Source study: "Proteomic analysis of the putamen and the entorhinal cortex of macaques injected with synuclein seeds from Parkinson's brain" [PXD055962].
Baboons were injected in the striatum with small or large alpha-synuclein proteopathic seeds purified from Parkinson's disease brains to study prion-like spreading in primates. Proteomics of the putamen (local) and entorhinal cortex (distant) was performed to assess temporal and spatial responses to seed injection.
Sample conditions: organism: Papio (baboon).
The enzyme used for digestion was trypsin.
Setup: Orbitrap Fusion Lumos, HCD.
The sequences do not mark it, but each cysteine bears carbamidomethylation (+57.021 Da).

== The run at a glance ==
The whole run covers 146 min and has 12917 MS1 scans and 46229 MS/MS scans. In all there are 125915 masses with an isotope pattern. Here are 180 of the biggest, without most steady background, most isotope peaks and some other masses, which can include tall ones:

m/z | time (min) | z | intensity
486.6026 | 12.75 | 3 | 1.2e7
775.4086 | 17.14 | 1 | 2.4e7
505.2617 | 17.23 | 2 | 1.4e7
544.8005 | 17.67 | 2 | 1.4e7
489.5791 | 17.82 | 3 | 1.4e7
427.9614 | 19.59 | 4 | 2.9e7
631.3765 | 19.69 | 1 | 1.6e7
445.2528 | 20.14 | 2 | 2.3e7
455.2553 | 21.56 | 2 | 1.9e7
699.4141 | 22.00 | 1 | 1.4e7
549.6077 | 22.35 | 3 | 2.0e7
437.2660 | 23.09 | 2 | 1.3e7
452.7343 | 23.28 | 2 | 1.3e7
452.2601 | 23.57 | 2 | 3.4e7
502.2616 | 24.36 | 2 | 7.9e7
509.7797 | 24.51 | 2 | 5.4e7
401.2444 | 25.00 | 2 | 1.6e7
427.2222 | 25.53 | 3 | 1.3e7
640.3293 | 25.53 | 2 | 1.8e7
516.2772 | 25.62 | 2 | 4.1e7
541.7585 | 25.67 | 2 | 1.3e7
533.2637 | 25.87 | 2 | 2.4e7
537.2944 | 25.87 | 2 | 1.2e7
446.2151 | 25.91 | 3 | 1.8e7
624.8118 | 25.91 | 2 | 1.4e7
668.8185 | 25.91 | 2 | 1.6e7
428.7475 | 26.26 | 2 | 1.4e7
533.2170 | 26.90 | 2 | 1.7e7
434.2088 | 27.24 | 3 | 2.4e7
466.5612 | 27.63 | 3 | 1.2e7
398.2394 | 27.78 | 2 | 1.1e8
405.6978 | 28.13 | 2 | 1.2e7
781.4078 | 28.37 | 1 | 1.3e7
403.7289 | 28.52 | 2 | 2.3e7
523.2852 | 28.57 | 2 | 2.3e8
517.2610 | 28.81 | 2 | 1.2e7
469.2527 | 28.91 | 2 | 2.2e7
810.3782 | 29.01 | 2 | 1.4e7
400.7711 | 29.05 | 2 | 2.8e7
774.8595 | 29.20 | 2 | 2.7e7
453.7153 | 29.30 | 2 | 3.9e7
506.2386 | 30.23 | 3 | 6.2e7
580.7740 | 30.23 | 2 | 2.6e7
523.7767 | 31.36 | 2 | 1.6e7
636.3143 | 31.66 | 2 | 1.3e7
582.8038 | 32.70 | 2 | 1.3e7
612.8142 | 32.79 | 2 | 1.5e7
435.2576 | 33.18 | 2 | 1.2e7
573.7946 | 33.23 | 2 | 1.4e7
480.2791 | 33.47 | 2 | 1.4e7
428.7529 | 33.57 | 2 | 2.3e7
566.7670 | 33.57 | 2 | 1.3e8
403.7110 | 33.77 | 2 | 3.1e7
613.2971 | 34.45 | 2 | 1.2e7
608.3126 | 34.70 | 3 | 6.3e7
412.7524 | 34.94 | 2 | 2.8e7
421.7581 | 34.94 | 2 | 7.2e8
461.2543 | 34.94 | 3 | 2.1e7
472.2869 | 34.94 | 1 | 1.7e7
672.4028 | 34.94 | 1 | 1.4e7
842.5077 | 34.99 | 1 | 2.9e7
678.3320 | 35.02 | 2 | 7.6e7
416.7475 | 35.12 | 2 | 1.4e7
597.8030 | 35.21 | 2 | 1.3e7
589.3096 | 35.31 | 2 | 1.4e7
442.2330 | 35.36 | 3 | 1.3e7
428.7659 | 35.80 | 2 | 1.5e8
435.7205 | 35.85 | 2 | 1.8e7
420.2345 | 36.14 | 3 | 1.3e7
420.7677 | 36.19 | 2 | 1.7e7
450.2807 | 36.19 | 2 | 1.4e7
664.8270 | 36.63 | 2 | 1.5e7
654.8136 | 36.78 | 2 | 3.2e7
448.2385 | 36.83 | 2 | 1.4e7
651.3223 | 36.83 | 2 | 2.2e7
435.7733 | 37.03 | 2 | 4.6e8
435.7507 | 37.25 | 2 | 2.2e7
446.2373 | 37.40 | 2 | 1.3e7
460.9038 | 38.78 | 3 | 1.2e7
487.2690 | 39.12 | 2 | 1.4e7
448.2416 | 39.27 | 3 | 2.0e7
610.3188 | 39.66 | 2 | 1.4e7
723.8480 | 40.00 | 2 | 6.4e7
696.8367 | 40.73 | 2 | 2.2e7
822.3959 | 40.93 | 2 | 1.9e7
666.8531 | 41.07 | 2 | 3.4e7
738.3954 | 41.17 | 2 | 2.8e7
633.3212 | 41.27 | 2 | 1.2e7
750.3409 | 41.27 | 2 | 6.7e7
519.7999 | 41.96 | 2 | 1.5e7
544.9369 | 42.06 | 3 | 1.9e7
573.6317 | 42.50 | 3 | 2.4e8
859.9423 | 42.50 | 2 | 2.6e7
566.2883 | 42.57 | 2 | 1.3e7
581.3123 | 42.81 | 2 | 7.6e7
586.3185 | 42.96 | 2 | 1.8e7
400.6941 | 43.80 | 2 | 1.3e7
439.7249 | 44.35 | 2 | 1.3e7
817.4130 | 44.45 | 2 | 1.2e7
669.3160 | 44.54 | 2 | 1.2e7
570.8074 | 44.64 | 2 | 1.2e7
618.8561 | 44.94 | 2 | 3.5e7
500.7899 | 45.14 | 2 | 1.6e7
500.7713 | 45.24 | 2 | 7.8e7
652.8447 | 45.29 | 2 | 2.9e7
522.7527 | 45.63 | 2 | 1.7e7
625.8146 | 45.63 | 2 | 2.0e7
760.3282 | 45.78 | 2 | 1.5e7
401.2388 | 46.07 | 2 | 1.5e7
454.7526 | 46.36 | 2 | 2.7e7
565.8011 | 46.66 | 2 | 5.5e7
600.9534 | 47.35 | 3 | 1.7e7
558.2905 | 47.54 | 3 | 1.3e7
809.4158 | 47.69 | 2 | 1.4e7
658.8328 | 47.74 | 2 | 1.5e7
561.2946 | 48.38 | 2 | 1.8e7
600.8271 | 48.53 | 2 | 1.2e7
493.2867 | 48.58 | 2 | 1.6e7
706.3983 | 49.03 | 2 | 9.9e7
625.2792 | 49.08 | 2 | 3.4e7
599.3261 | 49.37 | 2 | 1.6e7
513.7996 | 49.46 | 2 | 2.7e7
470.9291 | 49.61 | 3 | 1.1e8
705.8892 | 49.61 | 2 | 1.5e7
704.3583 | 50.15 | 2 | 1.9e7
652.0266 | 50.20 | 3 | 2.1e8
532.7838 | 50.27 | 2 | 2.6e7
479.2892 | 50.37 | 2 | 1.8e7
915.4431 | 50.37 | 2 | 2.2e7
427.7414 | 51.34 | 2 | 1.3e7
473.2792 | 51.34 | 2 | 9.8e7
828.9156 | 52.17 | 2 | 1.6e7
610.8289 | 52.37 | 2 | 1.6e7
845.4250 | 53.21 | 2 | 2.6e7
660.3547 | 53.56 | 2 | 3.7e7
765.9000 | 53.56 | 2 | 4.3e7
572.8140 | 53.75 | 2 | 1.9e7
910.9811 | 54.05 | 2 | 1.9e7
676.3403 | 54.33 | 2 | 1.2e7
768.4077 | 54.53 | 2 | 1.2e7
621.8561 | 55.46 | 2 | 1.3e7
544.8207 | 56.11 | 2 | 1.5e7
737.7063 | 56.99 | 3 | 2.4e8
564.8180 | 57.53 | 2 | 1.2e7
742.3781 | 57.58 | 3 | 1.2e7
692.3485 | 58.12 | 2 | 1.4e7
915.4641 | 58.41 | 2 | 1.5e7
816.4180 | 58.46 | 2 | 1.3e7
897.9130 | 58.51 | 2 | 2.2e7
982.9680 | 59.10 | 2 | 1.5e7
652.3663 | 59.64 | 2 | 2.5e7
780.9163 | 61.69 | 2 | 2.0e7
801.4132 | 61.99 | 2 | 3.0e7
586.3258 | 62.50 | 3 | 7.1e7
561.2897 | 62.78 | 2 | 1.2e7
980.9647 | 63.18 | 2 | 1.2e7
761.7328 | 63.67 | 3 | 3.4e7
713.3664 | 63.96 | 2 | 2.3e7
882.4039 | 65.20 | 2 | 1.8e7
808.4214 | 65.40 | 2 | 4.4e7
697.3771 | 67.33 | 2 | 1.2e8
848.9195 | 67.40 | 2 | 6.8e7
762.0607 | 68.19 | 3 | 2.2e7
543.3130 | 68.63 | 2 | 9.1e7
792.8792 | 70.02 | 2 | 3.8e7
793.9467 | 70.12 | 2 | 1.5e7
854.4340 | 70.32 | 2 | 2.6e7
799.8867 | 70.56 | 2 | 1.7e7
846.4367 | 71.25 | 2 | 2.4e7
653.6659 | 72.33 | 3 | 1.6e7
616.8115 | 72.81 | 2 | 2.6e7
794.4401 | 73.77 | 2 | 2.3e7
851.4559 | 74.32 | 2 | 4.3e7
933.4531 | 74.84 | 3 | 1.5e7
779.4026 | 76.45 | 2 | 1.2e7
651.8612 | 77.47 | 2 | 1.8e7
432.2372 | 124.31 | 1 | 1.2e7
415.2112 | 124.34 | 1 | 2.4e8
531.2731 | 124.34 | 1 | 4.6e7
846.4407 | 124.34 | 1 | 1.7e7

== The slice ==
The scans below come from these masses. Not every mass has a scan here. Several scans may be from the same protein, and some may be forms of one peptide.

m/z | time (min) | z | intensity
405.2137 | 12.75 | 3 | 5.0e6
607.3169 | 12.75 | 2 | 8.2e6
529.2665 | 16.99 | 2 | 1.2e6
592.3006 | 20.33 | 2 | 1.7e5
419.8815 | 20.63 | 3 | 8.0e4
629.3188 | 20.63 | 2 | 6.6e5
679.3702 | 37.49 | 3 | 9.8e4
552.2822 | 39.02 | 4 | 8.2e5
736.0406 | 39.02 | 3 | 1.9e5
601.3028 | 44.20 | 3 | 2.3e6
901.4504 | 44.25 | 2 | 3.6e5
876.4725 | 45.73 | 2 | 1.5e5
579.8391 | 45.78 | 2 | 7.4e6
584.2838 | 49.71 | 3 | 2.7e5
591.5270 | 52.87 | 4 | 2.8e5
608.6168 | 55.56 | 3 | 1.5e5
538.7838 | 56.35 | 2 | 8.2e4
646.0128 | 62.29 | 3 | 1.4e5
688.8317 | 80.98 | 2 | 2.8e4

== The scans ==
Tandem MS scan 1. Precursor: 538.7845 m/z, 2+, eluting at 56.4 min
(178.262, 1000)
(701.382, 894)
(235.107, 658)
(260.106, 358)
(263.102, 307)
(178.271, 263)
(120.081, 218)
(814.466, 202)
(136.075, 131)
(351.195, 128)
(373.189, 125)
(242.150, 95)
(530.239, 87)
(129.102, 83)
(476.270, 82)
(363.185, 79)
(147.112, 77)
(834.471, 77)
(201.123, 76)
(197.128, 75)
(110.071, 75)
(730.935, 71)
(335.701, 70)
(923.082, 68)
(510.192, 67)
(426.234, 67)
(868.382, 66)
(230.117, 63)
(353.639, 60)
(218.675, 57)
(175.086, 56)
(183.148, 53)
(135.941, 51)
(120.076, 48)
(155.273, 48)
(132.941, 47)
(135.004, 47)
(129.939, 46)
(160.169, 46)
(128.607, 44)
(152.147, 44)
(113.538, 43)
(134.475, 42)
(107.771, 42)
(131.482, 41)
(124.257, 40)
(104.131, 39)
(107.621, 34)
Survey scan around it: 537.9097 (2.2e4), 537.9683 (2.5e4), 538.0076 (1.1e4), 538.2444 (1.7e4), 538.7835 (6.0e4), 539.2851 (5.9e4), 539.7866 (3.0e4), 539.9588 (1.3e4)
Identified fragments: 147.112 -> y1 +K, 363.185 -> y3 +SE, 476.270 -> y4 +L, 701.382 -> y6 +PQ, 351.195 -> y6++, 814.466 -> y7 +L, 263.102 -> b2 +DF, 129.102 -> y1-H2O, 235.107 -> a2, 201.123 -> int. LS, 242.150 -> int. QL, 426.234 -> int. PQLS, 120.081 -> F immonium
Best hit: DFLPQLSEK (0.99)

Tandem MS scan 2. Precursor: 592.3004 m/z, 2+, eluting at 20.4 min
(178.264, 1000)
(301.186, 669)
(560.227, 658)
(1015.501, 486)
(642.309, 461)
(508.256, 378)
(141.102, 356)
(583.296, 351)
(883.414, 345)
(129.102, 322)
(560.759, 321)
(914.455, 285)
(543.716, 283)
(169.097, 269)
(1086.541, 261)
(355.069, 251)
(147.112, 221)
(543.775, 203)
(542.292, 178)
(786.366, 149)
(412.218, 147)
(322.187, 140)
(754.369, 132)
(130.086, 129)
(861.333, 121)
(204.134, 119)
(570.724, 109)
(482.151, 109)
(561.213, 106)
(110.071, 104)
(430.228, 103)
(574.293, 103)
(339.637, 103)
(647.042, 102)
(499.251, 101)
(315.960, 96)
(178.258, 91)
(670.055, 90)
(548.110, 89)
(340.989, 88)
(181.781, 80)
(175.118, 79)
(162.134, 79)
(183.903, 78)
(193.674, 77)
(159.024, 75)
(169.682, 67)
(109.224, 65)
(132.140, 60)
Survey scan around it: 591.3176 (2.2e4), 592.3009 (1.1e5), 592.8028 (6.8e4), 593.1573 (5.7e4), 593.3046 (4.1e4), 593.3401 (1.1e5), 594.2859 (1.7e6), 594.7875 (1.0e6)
Identified fragments: 147.112 -> y1 +K, 204.134 -> y2 +G, 301.186 -> y3 +P, 430.228 -> y4 +E, 642.309 -> y6 +PD, 914.455 -> y9 +GSK, 1015.501 -> y10 +T, 508.256 -> y10++, 1086.541 -> y11 +A, 543.775 -> y11++, 169.097 -> b2 +PA, 542.292 -> b6, 754.369 -> b8 +PD, 883.414 -> b9 +E, 129.102 -> y1-H2O, 130.086 -> y1-NH3, 412.218 -> y4-H2O, 499.251 -> y10-H2O++, 141.102 -> a2, 583.296 -> prec-H2O++
Best hit: PATGSKPDEPGK (0.99)

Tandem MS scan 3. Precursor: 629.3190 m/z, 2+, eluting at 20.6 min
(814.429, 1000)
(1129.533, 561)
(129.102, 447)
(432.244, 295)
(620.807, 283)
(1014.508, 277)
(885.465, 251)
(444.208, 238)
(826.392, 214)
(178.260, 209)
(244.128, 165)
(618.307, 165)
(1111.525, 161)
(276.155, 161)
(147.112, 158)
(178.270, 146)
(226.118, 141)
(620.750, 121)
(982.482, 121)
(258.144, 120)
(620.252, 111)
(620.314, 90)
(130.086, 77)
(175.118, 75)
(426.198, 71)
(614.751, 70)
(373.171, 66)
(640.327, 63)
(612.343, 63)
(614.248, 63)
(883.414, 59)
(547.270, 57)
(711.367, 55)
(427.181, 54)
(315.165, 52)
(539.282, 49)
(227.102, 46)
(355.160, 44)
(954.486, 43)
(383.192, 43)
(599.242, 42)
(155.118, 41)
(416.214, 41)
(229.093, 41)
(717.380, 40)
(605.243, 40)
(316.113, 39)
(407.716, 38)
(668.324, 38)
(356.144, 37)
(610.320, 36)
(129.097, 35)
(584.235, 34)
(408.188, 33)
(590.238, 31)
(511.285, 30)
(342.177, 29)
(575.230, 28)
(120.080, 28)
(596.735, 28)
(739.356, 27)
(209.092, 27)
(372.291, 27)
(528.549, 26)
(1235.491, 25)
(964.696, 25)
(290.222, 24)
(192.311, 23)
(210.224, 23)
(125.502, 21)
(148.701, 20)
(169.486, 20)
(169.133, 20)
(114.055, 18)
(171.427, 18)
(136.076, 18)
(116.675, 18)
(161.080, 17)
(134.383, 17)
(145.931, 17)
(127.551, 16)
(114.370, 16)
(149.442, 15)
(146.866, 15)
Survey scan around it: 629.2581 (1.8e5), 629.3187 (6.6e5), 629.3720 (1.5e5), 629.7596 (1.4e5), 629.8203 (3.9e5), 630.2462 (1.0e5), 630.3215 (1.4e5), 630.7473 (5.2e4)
Identified fragments: 147.112 -> y1 +K, 276.155 -> y2 +E, 432.244 -> y4 +GV, 547.270 -> y5 +D, 618.307 -> y6 +A, 717.380 -> y7 +V, 814.429 -> y8 +P, 407.716 -> y8++, 885.465 -> y9 +A, 1014.508 -> y10 +E, 1129.533 -> y11 +D, 244.128 -> b2 +KD, 373.171 -> b3 +E, 444.208 -> b4 +A, 640.327 -> b6 +PV, 711.367 -> b7 +A, 826.392 -> b8 +D, 883.414 -> b9 +G, 982.482 -> b10 +V, 1111.525 -> b11 +E, 129.102 -> y1-H2O, 130.086 -> y1-NH3, 258.144 -> y2-H2O, 226.118 -> b2-H2O, 227.102 -> b2-NH3, 355.160 -> b3-H2O, 356.144 -> b3-NH3, 426.198 -> b4-H2O, 427.181 -> b4-NH3, 416.214 -> a4, 954.486 -> a10, 620.314 -> prec-H2O++, 620.807 -> prec-NH3++, 316.113 -> int. DEA, 383.192 -> int. PVAD, 539.282 -> int. PVADGV
Best hit: KDEAPVADGVEK (0.99)

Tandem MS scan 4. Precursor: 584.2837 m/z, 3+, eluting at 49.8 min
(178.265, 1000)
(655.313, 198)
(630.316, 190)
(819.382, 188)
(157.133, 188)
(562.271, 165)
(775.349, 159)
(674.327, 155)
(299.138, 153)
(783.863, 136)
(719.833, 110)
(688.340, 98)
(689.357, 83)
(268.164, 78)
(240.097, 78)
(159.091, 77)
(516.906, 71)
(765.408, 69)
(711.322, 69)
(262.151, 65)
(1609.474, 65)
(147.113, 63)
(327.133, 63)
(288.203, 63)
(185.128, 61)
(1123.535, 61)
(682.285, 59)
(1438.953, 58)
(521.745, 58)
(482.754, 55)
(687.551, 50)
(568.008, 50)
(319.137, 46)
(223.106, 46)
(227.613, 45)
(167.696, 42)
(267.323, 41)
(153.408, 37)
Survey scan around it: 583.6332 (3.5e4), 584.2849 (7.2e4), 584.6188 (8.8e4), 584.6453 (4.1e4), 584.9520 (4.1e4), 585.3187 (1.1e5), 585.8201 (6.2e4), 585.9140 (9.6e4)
Identified fragments: 288.203 -> y2 +IR, 674.327 -> y5 +PCE, 1123.535 -> y8 +CFK[Methyl], 562.271 -> y8++, 655.313 -> y9++ +W, 719.833 -> y10++ +E, 783.863 -> y11++ +Q, 819.382 -> y12++ +A, 185.128 -> b2 +LA, 711.322 -> y10-NH3++, 775.349 -> y11-NH3++, 157.133 -> a2, 159.091 -> W immonium
Best hit: LAQEWCFK[Methyl]PCEIR (0.70) / LAQEWCFKPCE[Methyl]IR (0.20)

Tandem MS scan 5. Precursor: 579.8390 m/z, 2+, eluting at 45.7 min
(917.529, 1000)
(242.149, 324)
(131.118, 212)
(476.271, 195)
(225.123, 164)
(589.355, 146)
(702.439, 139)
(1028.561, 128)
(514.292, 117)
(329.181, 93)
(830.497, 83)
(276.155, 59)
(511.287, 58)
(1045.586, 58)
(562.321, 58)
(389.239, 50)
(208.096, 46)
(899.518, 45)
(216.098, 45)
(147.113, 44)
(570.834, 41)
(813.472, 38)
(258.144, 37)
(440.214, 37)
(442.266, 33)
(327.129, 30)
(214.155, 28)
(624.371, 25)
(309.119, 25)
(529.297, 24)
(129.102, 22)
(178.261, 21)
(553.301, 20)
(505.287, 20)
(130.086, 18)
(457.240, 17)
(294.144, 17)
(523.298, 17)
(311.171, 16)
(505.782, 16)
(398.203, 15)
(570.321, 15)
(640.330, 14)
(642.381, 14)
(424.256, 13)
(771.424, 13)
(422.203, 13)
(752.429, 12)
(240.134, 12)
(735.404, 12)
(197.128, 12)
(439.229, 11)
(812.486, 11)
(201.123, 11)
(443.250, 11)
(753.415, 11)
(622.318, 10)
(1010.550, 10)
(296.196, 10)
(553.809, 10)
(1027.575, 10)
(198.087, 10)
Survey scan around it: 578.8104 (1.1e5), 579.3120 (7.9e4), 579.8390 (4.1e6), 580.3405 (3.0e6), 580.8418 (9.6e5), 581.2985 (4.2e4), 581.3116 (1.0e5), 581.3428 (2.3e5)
Identified fragments: 147.113 -> y1 +K, 276.155 -> y2 +E, 389.239 -> y3 +I, 476.271 -> y4 +S, 589.355 -> y5 +L, 702.439 -> y6 +L, 830.497 -> y7 +Q, 917.529 -> y8 +S, 1045.586 -> y9 +Q, 523.298 -> y9++, 242.149 -> b2 +LQ, 329.181 -> b3 +S, 457.240 -> b4 +Q, 570.321 -> b5 +L, 129.102 -> y1-H2O, 130.086 -> y1-NH3, 258.144 -> y2-H2O, 812.486 -> y7-H2O, 813.472 -> y7-NH3, 899.518 -> y8-H2O, 1027.575 -> y9-H2O, 1028.561 -> y9-NH3, 514.292 -> y9-H2O++, 225.123 -> b2-NH3, 311.171 -> b3-H2O, 439.229 -> b4-H2O, 440.214 -> b4-NH3, 553.301 -> b5-NH3, 752.429 -> b7-H2O, 753.415 -> b7-NH3, 214.155 -> a2, 570.834 -> prec-H2O++, 198.087 -> int. QS-H2O, 201.123 -> int. LS, 216.098 -> int. QS, 442.266 -> int. SQLL, 443.250 -> int. LSIE
Best hit: LQSQLLSIEK (0.50) / LQSQLLSLEK (0.50)

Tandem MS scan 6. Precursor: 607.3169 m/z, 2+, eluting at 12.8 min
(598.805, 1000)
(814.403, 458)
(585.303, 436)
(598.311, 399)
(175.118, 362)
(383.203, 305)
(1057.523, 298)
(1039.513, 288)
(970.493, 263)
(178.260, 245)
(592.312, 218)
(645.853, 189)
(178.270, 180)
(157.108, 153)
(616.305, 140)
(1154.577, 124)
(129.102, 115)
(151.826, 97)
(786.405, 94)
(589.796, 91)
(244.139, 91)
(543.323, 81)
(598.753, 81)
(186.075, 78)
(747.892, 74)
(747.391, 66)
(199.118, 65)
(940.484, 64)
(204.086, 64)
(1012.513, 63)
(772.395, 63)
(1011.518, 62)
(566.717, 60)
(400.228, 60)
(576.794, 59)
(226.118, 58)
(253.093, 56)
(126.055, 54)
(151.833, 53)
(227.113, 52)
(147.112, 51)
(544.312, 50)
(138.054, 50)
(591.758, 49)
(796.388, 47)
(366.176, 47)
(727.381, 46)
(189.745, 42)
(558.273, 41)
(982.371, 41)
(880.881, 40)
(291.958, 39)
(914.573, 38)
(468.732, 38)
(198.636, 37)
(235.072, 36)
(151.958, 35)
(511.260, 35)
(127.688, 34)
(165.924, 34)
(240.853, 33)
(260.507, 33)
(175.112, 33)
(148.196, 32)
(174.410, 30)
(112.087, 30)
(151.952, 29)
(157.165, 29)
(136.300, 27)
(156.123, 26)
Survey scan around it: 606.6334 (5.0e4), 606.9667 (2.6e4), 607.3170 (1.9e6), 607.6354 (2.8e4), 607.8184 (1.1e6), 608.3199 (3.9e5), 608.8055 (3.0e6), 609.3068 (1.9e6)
Identified fragments: 175.118 -> y1 +R, 400.228 -> y3 +PQ, 772.395 -> y7, 970.493 -> y9 +PT, 1057.523 -> y10 +S, 244.139 -> b2 +RS, 616.305 -> b6, 814.403 -> b8 +PT, 1039.513 -> b10 +PQ, 157.108 -> y1-H2O, 383.203 -> y3-NH3, 227.113 -> b2-NH3, 511.260 -> b5-H2O, 796.388 -> b8-H2O, 786.405 -> a8, 1011.518 -> a10, 598.311 -> prec-H2O++, 598.805 -> prec-NH3++, 226.118 -> int. PQ, 112.087 -> R-NH3 immonium, 1012.513 -> a10 M+1
Best hit: RSPTSSPTPQR (0.99)

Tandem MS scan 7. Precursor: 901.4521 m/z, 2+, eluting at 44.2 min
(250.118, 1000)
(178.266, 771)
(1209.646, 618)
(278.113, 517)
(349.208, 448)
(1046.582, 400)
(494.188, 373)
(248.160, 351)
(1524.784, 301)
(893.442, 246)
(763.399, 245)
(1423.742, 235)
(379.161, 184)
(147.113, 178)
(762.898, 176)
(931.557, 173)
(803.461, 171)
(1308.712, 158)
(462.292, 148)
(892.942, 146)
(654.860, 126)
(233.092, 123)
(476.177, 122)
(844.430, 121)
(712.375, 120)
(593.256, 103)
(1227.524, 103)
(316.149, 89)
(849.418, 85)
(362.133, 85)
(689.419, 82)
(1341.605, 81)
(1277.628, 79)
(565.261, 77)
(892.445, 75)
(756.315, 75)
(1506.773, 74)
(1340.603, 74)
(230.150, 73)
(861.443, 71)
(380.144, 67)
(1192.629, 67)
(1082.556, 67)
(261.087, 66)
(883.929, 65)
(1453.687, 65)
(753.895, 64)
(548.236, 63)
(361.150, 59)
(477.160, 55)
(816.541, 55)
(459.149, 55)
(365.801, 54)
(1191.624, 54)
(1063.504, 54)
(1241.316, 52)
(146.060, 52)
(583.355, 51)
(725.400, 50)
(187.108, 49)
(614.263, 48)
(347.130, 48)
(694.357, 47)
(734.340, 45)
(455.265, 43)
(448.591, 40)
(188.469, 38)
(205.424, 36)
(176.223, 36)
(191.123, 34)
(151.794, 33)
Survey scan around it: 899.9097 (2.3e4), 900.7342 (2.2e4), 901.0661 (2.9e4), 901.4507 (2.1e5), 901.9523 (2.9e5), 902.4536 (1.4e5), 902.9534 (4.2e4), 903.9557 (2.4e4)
Identified fragments: 147.113 -> y1 +K, 248.160 -> y2 +T, 349.208 -> y3 +T, 462.292 -> y4 +L, 689.419 -> y6 +NL, 803.461 -> y7 +N, 931.557 -> y8 +K, 1046.582 -> y9 +D, 1209.646 -> y10 +Y, 1308.712 -> y11 +V, 654.860 -> y11++, 1423.742 -> y12 +D, 712.375 -> y12++, 1524.784 -> y13 +T, 762.898 -> y13++, 844.430 -> y14++ +Y, 278.113 -> b2 +NY, 379.161 -> b3 +T, 494.188 -> b4 +D, 593.256 -> b5 +V, 756.315 -> b6 +Y, 1227.524 -> b10, 614.263 -> b10++, 1340.603 -> b11 +L, 1453.687 -> b12 +L, 230.150 -> y2-H2O, 1192.629 -> y10-NH3, 1506.773 -> y13-H2O, 753.895 -> y13-H2O++, 261.087 -> b2-NH3, 361.150 -> b3-H2O, 362.133 -> b3-NH3, 476.177 -> b4-H2O, 477.160 -> b4-NH3, 548.236 -> b9-H2O++, 250.118 -> a2, 565.261 -> a5, 892.445 -> prec-H2O++, 892.942 -> prec-NH3++, 316.149 -> int. TDV, 380.144 -> int. YTD, 763.399 -> y13++ M+1, 893.442 -> prec-NH3++ M+1, 1341.605 -> b11 M+1
Best hit: NYTDVYDKNNLLTTK (0.99)

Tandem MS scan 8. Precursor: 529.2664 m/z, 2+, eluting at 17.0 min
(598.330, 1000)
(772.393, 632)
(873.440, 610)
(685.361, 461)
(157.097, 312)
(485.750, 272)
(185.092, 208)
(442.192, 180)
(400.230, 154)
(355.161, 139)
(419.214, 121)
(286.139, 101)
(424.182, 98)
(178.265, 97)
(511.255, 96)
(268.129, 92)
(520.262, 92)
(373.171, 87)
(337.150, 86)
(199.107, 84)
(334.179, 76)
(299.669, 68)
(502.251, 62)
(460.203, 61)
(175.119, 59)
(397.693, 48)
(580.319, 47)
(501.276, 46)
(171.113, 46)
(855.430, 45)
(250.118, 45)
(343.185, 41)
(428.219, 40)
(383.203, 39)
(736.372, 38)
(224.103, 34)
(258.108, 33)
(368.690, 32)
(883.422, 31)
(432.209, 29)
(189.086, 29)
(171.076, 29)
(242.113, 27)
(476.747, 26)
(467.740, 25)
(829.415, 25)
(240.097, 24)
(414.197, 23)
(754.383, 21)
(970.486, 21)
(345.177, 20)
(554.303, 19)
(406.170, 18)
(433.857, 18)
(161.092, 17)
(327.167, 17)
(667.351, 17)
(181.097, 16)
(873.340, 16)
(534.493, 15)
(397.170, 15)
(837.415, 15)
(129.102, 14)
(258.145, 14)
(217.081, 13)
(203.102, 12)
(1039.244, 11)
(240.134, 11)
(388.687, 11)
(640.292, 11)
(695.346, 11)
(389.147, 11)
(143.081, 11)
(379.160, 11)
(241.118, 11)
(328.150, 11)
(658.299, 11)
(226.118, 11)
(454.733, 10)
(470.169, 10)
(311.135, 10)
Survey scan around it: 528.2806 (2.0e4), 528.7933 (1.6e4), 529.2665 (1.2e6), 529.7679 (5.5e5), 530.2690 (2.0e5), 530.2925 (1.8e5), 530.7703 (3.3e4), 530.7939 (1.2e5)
Relative to scan 6, this peptide measures about 156.10 Da lighter. The peaks in common include scan 6's y1, y3, y7 and y9. Moved by the same mass: that scan's b6 to 460.203 (b5 here), b8 to 658.299 (b7 here), b10 to 883.422 (b9 here).
Identified fragments: 175.119 -> y1 +R, 400.230 -> y3 +PQ, 501.276 -> y4 +T, 598.330 -> y5 +P, 299.669 -> y5++, 685.361 -> y6 +S, 343.185 -> y6++, 772.393 -> y7 +S, 873.440 -> y8 +T, 970.486 -> y9 +P, 485.750 -> y9++, 185.092 -> b2 +SP, 286.139 -> b3 +T, 373.171 -> b4 +S, 460.203 -> b5 +S, 658.299 -> b7 +PT, 883.422 -> b9 +PQ, 383.203 -> y3-NH3, 580.319 -> y5-H2O, 667.351 -> y6-H2O, 334.179 -> y6-H2O++, 754.383 -> y7-H2O, 855.430 -> y8-H2O, 428.219 -> y8-H2O++, 476.747 -> y9-H2O++, 268.129 -> b3-H2O, 355.161 -> b4-H2O, 442.192 -> b5-H2O, 640.292 -> b7-H2O, 157.097 -> a2, 258.145 -> a3, 345.177 -> a4, 432.209 -> a5, 520.262 -> prec-H2O++, 161.092 -> int. TS-CO, 171.076 -> int. TS-H2O, 171.113 -> int. PT-CO, 181.097 -> int. PT-H2O, 189.086 -> int. TS, 199.107 -> int. PT, 226.118 -> int. PQ, 327.167 -> int. TPQ
Best hit: SPTSSPTPQR (0.99)

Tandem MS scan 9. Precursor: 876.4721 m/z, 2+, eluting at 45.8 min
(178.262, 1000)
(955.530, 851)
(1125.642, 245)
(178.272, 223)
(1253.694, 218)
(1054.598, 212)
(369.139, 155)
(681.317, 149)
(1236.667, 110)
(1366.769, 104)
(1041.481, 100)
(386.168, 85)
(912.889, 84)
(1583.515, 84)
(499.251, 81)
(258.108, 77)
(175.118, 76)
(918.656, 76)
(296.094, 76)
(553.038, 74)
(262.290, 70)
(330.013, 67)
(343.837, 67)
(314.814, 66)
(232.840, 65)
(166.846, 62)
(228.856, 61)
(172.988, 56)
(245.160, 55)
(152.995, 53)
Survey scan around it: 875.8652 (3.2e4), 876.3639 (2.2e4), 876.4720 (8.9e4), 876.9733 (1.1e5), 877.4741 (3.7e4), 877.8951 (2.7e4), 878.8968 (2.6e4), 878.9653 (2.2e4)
Identified fragments: 175.118 -> y1 +R, 955.530 -> y9, 1054.598 -> y10 +V, 1125.642 -> y11 +A, 1253.694 -> y12 +Q, 1366.769 -> y13 +I, 258.108 -> b2 +QE, 386.168 -> b3 +Q, 499.251 -> b4 +I, 1236.667 -> y12-NH3, 369.139 -> b3-NH3, 681.317 -> b6-NH3
Best hit: QEQIQAVPLANSQAVR (0.90)

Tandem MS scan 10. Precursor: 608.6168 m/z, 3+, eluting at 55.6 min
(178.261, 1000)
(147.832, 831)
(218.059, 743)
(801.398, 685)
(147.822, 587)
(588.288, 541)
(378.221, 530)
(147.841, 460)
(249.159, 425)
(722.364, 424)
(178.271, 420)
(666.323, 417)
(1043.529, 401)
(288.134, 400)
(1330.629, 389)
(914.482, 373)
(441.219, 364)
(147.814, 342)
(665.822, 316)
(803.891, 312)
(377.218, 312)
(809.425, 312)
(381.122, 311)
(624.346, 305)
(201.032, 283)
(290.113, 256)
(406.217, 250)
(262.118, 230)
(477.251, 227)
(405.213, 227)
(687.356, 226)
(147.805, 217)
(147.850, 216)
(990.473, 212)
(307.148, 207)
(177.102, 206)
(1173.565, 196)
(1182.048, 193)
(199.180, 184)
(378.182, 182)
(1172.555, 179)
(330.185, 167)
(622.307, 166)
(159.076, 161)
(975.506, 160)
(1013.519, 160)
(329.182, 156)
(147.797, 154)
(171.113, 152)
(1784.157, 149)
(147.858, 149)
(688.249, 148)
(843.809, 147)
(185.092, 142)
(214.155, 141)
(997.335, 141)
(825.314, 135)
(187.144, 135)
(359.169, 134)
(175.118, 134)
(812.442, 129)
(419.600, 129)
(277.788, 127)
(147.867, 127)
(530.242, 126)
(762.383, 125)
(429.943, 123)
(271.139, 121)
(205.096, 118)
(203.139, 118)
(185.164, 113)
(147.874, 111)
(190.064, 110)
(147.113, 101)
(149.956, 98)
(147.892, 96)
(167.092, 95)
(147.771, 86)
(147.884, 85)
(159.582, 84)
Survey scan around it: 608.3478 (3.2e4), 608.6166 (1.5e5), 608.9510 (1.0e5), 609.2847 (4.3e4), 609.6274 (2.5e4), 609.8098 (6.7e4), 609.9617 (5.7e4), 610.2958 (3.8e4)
Identified fragments: 175.118 -> y1 +R, 441.219 -> y3 +HE, 588.288 -> y4 +F, 687.356 -> y5 +V, 801.398 -> y6 +N, 914.482 -> y7 +L, 1043.529 -> y8 +E, 622.307 -> y10++ +AE, 1330.629 -> y11 +S, 665.822 -> y11++, 722.364 -> y12++ +L, 803.891 -> y13++ +Y, 218.059 -> b2 +GC, 381.122 -> b3 +Y, 190.064 -> a2, 666.323 -> y11++ M+1
Best hit: GCYLSAEELNVFHER (0.99)

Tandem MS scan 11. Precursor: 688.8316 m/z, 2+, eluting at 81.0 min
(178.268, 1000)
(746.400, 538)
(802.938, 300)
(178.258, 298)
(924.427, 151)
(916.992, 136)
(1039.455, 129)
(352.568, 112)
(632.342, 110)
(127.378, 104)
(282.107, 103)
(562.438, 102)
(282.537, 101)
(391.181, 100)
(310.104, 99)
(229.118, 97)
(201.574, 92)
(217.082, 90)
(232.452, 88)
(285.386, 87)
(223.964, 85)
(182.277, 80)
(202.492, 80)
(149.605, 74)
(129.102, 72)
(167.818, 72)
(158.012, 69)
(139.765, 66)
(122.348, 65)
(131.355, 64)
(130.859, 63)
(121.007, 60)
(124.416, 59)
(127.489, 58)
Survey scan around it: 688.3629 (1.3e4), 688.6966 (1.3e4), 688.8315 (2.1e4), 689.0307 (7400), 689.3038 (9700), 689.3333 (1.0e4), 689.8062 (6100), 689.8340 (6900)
Identified fragments: 391.181 -> y3 +EDK, 924.427 -> y8, 1039.455 -> y9 +D, 129.102 -> y1-H2O
Best hit: [Gln->pyro-Glu]-QLLDSEGFLEDK (0.90)

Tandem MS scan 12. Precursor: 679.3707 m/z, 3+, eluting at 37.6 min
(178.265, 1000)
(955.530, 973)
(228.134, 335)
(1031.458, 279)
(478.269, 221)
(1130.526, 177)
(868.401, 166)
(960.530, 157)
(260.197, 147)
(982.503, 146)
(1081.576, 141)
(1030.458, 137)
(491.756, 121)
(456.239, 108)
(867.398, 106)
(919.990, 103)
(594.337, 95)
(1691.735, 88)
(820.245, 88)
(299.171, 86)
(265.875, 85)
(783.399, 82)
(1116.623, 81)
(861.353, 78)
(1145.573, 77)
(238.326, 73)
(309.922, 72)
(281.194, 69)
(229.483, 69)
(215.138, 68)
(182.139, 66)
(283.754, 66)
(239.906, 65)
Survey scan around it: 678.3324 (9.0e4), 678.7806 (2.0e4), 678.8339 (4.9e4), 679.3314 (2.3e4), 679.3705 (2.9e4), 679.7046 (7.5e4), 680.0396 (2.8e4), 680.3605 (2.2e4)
Identified fragments: 955.530 -> y9, 478.269 -> y9++, 456.239 -> b7++, 982.503 -> b8 +A, 491.756 -> b8++, 1081.576 -> b9 +V, 299.171 -> int. QAV
Best hit: QRQEQIQAVPLANSQAVR (0.60)

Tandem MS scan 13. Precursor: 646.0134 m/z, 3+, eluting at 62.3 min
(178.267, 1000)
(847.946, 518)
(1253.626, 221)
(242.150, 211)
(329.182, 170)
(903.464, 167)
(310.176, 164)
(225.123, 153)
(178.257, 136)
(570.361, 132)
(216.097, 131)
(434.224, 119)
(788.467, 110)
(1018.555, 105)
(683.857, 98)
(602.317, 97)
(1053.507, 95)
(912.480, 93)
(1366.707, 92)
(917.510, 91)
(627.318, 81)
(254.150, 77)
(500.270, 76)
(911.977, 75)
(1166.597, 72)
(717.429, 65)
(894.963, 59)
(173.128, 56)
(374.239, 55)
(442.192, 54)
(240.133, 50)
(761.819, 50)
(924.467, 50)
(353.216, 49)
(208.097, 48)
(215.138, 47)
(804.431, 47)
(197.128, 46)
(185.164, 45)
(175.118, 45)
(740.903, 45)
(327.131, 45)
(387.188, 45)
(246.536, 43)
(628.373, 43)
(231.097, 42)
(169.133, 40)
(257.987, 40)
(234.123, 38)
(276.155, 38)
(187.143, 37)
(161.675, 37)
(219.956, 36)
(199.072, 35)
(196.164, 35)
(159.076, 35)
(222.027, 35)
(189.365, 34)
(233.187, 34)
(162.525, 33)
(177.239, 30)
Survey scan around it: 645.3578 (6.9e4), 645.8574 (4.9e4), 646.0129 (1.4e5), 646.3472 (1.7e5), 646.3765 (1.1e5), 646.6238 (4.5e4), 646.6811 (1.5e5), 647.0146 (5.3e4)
Identified fragments: 310.176 -> y2 +YK, 924.467 -> y7, 1053.507 -> y8 +E, 1166.597 -> y9 +I, 1253.626 -> y10 +S, 627.318 -> y10++, 1366.707 -> y11 +L, 683.857 -> y11++, 804.431 -> y13++ +QL, 847.946 -> y14++ +S, 911.977 -> y15++ +Q, 242.150 -> b2 +LQ, 329.182 -> b3 +S, 903.464 -> y15-NH3++, 225.123 -> b2-NH3, 740.903 -> b13-NH3++, 387.188 -> int. EKE, 500.270 -> int. IEKE, 912.480 -> y15++ M+1
Best hit: LQSQLLSIEKEVEEYK (0.50) / LQSQLLSLEKEVEEYK (0.50)
Likely also present: GTLTEAFPVLGGK [z=2] - 159.076 -> b2, 374.239 -> y4, 570.361 -> y6, 717.429 -> y7, 788.467 -> y8, 917.510 -> y9, 1018.555 -> y10

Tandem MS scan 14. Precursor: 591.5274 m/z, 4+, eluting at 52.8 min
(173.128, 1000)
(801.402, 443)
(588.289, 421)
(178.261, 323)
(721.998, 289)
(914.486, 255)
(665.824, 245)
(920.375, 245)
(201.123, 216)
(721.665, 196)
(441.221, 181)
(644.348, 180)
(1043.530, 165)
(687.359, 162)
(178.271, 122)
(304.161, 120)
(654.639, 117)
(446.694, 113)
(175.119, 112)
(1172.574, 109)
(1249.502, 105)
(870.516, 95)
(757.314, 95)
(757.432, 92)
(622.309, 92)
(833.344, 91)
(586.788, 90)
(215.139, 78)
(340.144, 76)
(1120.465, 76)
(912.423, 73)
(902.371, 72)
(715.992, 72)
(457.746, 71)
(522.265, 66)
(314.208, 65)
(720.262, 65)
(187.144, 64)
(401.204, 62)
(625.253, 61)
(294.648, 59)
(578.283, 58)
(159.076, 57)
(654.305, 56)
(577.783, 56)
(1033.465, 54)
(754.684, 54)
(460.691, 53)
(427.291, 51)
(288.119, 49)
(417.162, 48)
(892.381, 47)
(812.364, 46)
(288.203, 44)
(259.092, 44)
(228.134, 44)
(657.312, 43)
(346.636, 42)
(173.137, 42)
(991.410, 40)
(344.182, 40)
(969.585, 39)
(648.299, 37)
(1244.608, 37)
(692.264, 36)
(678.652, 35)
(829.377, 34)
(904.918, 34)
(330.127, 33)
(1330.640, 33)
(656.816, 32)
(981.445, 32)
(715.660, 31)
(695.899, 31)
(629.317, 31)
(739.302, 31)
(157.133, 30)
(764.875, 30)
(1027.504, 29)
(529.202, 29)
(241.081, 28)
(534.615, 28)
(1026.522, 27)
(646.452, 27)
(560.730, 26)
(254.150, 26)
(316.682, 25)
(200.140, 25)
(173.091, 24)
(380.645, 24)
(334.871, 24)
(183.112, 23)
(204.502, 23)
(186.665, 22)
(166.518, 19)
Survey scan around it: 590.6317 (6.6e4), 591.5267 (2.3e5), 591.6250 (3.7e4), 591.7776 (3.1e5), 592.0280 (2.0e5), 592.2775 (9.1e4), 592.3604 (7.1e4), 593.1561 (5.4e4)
Against scan 10, the neutral mass is about 539.25 Da heavier. The peaks in common include that scan's y4, y5, y6, y7, y8, y10++, y11 and y11++. Shifted by that mass: scan 10's b2 to 757.314 (b7 here), b3 to 920.375 (b8 here).
Identified fragments: 175.119 -> y1 +R, 304.161 -> y2 +E, 441.221 -> y3 +H, 588.289 -> y4 +F, 294.648 -> y4++, 687.359 -> y5 +V, 344.182 -> y5++, 801.402 -> y6 +N, 401.204 -> y6++, 914.486 -> y7 +L, 457.746 -> y7++, 1043.530 -> y8 +E, 522.265 -> y8++, 1172.574 -> y9 +E, 586.788 -> y9++, 622.309 -> y10++ +A, 1330.640 -> y11 +S, 665.824 -> y11++, 912.423 -> y15++, 654.305 -> y16+++ +H, 721.665 -> y18+++ +MA, 754.684 -> y19+++ +V, 201.123 -> b2 +TV, 757.314 -> b7, 920.375 -> b8 +Y, 460.691 -> b8++, 1033.465 -> b9 +L, 577.783 -> y9-H2O++, 656.816 -> y11-H2O++, 657.312 -> y11-NH3++, 183.112 -> b2-H2O, 739.302 -> b7-H2O, 902.371 -> b8-H2O, 173.128 -> a2, 892.381 -> a8, 159.076 -> int. SA, 200.140 -> int. LN-CO, 228.134 -> int. LN, 241.081 -> int. EE-H2O, 259.092 -> int. EE, 288.119 -> int. SAE, 330.127 -> int. AEE, 340.144 -> int. MAH, 417.162 -> int. SAEE, 578.283 -> y9-H2O++ M+1, 654.639 -> y16+++ M+1, 721.998 -> y18+++ M+1
Best hit: TVMAHGCYLSAEELNVFHER (0.99)
Likely also present: TLVLIGAQGVGR [z=2] - 215.139 -> b2, 314.208 -> b3, 427.291 -> b4, 644.348 -> y7, 757.432 -> y8, 870.516 -> y9, 969.585 -> y10

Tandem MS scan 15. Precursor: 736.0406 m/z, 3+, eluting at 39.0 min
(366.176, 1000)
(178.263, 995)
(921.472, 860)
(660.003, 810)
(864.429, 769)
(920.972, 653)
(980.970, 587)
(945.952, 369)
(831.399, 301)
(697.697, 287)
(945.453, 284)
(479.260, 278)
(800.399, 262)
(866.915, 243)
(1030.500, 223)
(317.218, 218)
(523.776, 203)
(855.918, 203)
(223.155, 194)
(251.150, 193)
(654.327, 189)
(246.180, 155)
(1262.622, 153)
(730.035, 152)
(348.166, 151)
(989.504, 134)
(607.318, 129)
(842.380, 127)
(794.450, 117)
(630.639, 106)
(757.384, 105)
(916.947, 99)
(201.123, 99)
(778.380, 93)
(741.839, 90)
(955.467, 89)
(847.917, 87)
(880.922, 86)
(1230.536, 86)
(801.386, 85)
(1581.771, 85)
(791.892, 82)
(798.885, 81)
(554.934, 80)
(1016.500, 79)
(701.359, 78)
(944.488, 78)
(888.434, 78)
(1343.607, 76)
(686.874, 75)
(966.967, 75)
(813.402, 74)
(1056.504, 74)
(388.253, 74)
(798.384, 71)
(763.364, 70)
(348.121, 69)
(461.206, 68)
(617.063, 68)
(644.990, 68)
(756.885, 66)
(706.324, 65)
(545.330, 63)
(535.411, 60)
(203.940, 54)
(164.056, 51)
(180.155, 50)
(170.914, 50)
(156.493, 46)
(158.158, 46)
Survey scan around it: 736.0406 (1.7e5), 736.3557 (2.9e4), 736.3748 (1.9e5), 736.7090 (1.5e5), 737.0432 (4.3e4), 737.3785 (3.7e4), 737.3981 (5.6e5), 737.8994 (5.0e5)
Identified fragments: 246.180 -> y2 +VK, 317.218 -> y3 +A, 545.330 -> y5 +VE, 523.776 -> y9++, 1262.622 -> y11 +SE, 756.885 -> y13++ +HI, 800.399 -> y14++ +S, 864.429 -> y15++ +Q, 920.972 -> y16++ +I, 989.504 -> y17++ +H, 660.003 -> y17+++, 697.697 -> y18+++ +L, 366.176 -> b3 +DLH, 479.260 -> b4 +I, 607.318 -> b5 +Q, 831.399 -> b7 +SH, 944.488 -> b8 +I, 880.922 -> b15++, 945.453 -> b16++ +E, 980.970 -> b17++ +A, 1030.500 -> b18++ +V, 1581.771 -> y14-H2O, 791.892 -> y14-NH3++, 855.918 -> y15-NH3++, 348.166 -> b3-H2O, 813.402 -> b7-H2O, 201.123 -> a2, 730.035 -> prec-H2O+++, 223.155 -> int. LH-CO, 251.150 -> int. LH, 757.384 -> y13++ M+1, 921.472 -> y16++ M+1, 945.952 -> b16++ M+1
Best hit: DLHIQSHISETRDEVEAVK (0.99)

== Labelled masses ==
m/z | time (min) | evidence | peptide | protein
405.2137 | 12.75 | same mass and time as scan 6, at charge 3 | RSPTSSPTPQR | DNM1
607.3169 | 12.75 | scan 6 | RSPTSSPTPQR | DNM1
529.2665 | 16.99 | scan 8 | SPTSSPTPQR | DNM1
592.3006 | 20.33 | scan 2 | PATGSKPDEPGK | GAP43
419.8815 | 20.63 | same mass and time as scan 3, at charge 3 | KDEAPVADGVEK | GAP43
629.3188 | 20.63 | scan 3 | KDEAPVADGVEK | GAP43
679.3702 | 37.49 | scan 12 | QRQEQIQAVPLANSQAVR (uncertain) | PLEC, if the peptide is right
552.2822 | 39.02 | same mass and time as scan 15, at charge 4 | DLHIQSHISETRDEVEAVK | GDA
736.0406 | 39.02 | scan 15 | DLHIQSHISETRDEVEAVK | GDA
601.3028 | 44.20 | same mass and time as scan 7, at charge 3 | NYTDVYDKNNLLTTK | GDA
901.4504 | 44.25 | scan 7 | NYTDVYDKNNLLTTK | GDA
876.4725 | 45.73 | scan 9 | QEQIQAVPLANSQAVR | PLEC
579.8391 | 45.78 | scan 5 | LQSQLLSIEK (I or L uncertain) | DNM1
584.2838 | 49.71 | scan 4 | LAQEWCFK[Methyl]PCEIR (site uncertain) | GDA
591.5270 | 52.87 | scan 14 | TVMAHGCYLSAEELNVFHER | GDA
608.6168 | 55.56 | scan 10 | GCYLSAEELNVFHER | GDA
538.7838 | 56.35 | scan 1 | DFLPQLSEK | TBC1D9B
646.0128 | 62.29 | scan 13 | LQSQLLSIEKEVEEYK (I or L uncertain) | DNM1
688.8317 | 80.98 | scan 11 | [Gln->pyro-Glu]-QLLDSEGFLEDK | TBC1D9B

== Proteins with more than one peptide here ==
- Scans 1 and 11: 2 peptides of TBC1 domain family member 9B (TBC1D9B, A0A2I3MVQ2, Papio anubis). These scans cover residues 251-262 and 649-657 of its 1387 residues.
- Scans 2 and 3: 2 peptides of Neuromodulin (GAP43, A0A8I5N5I7, Papio anubis). These scans cover residues 104-115 and 127-138 of its 273 residues.
- Scans 4, 7, 10, 14 and 15: 5 peptides of Guanine deaminase (GDA, A0A096P1R9, Papio anubis). These scans cover residues 54-66, 234-252 and 260-294 of its 472 residues.
- Scans 5, 6, 8 and 13: 4 peptides of Dynamin-1 (DNM1, A0A096P0L7, Papio anubis). These scans cover residues 300-315 and 773-783 of its 864 residues.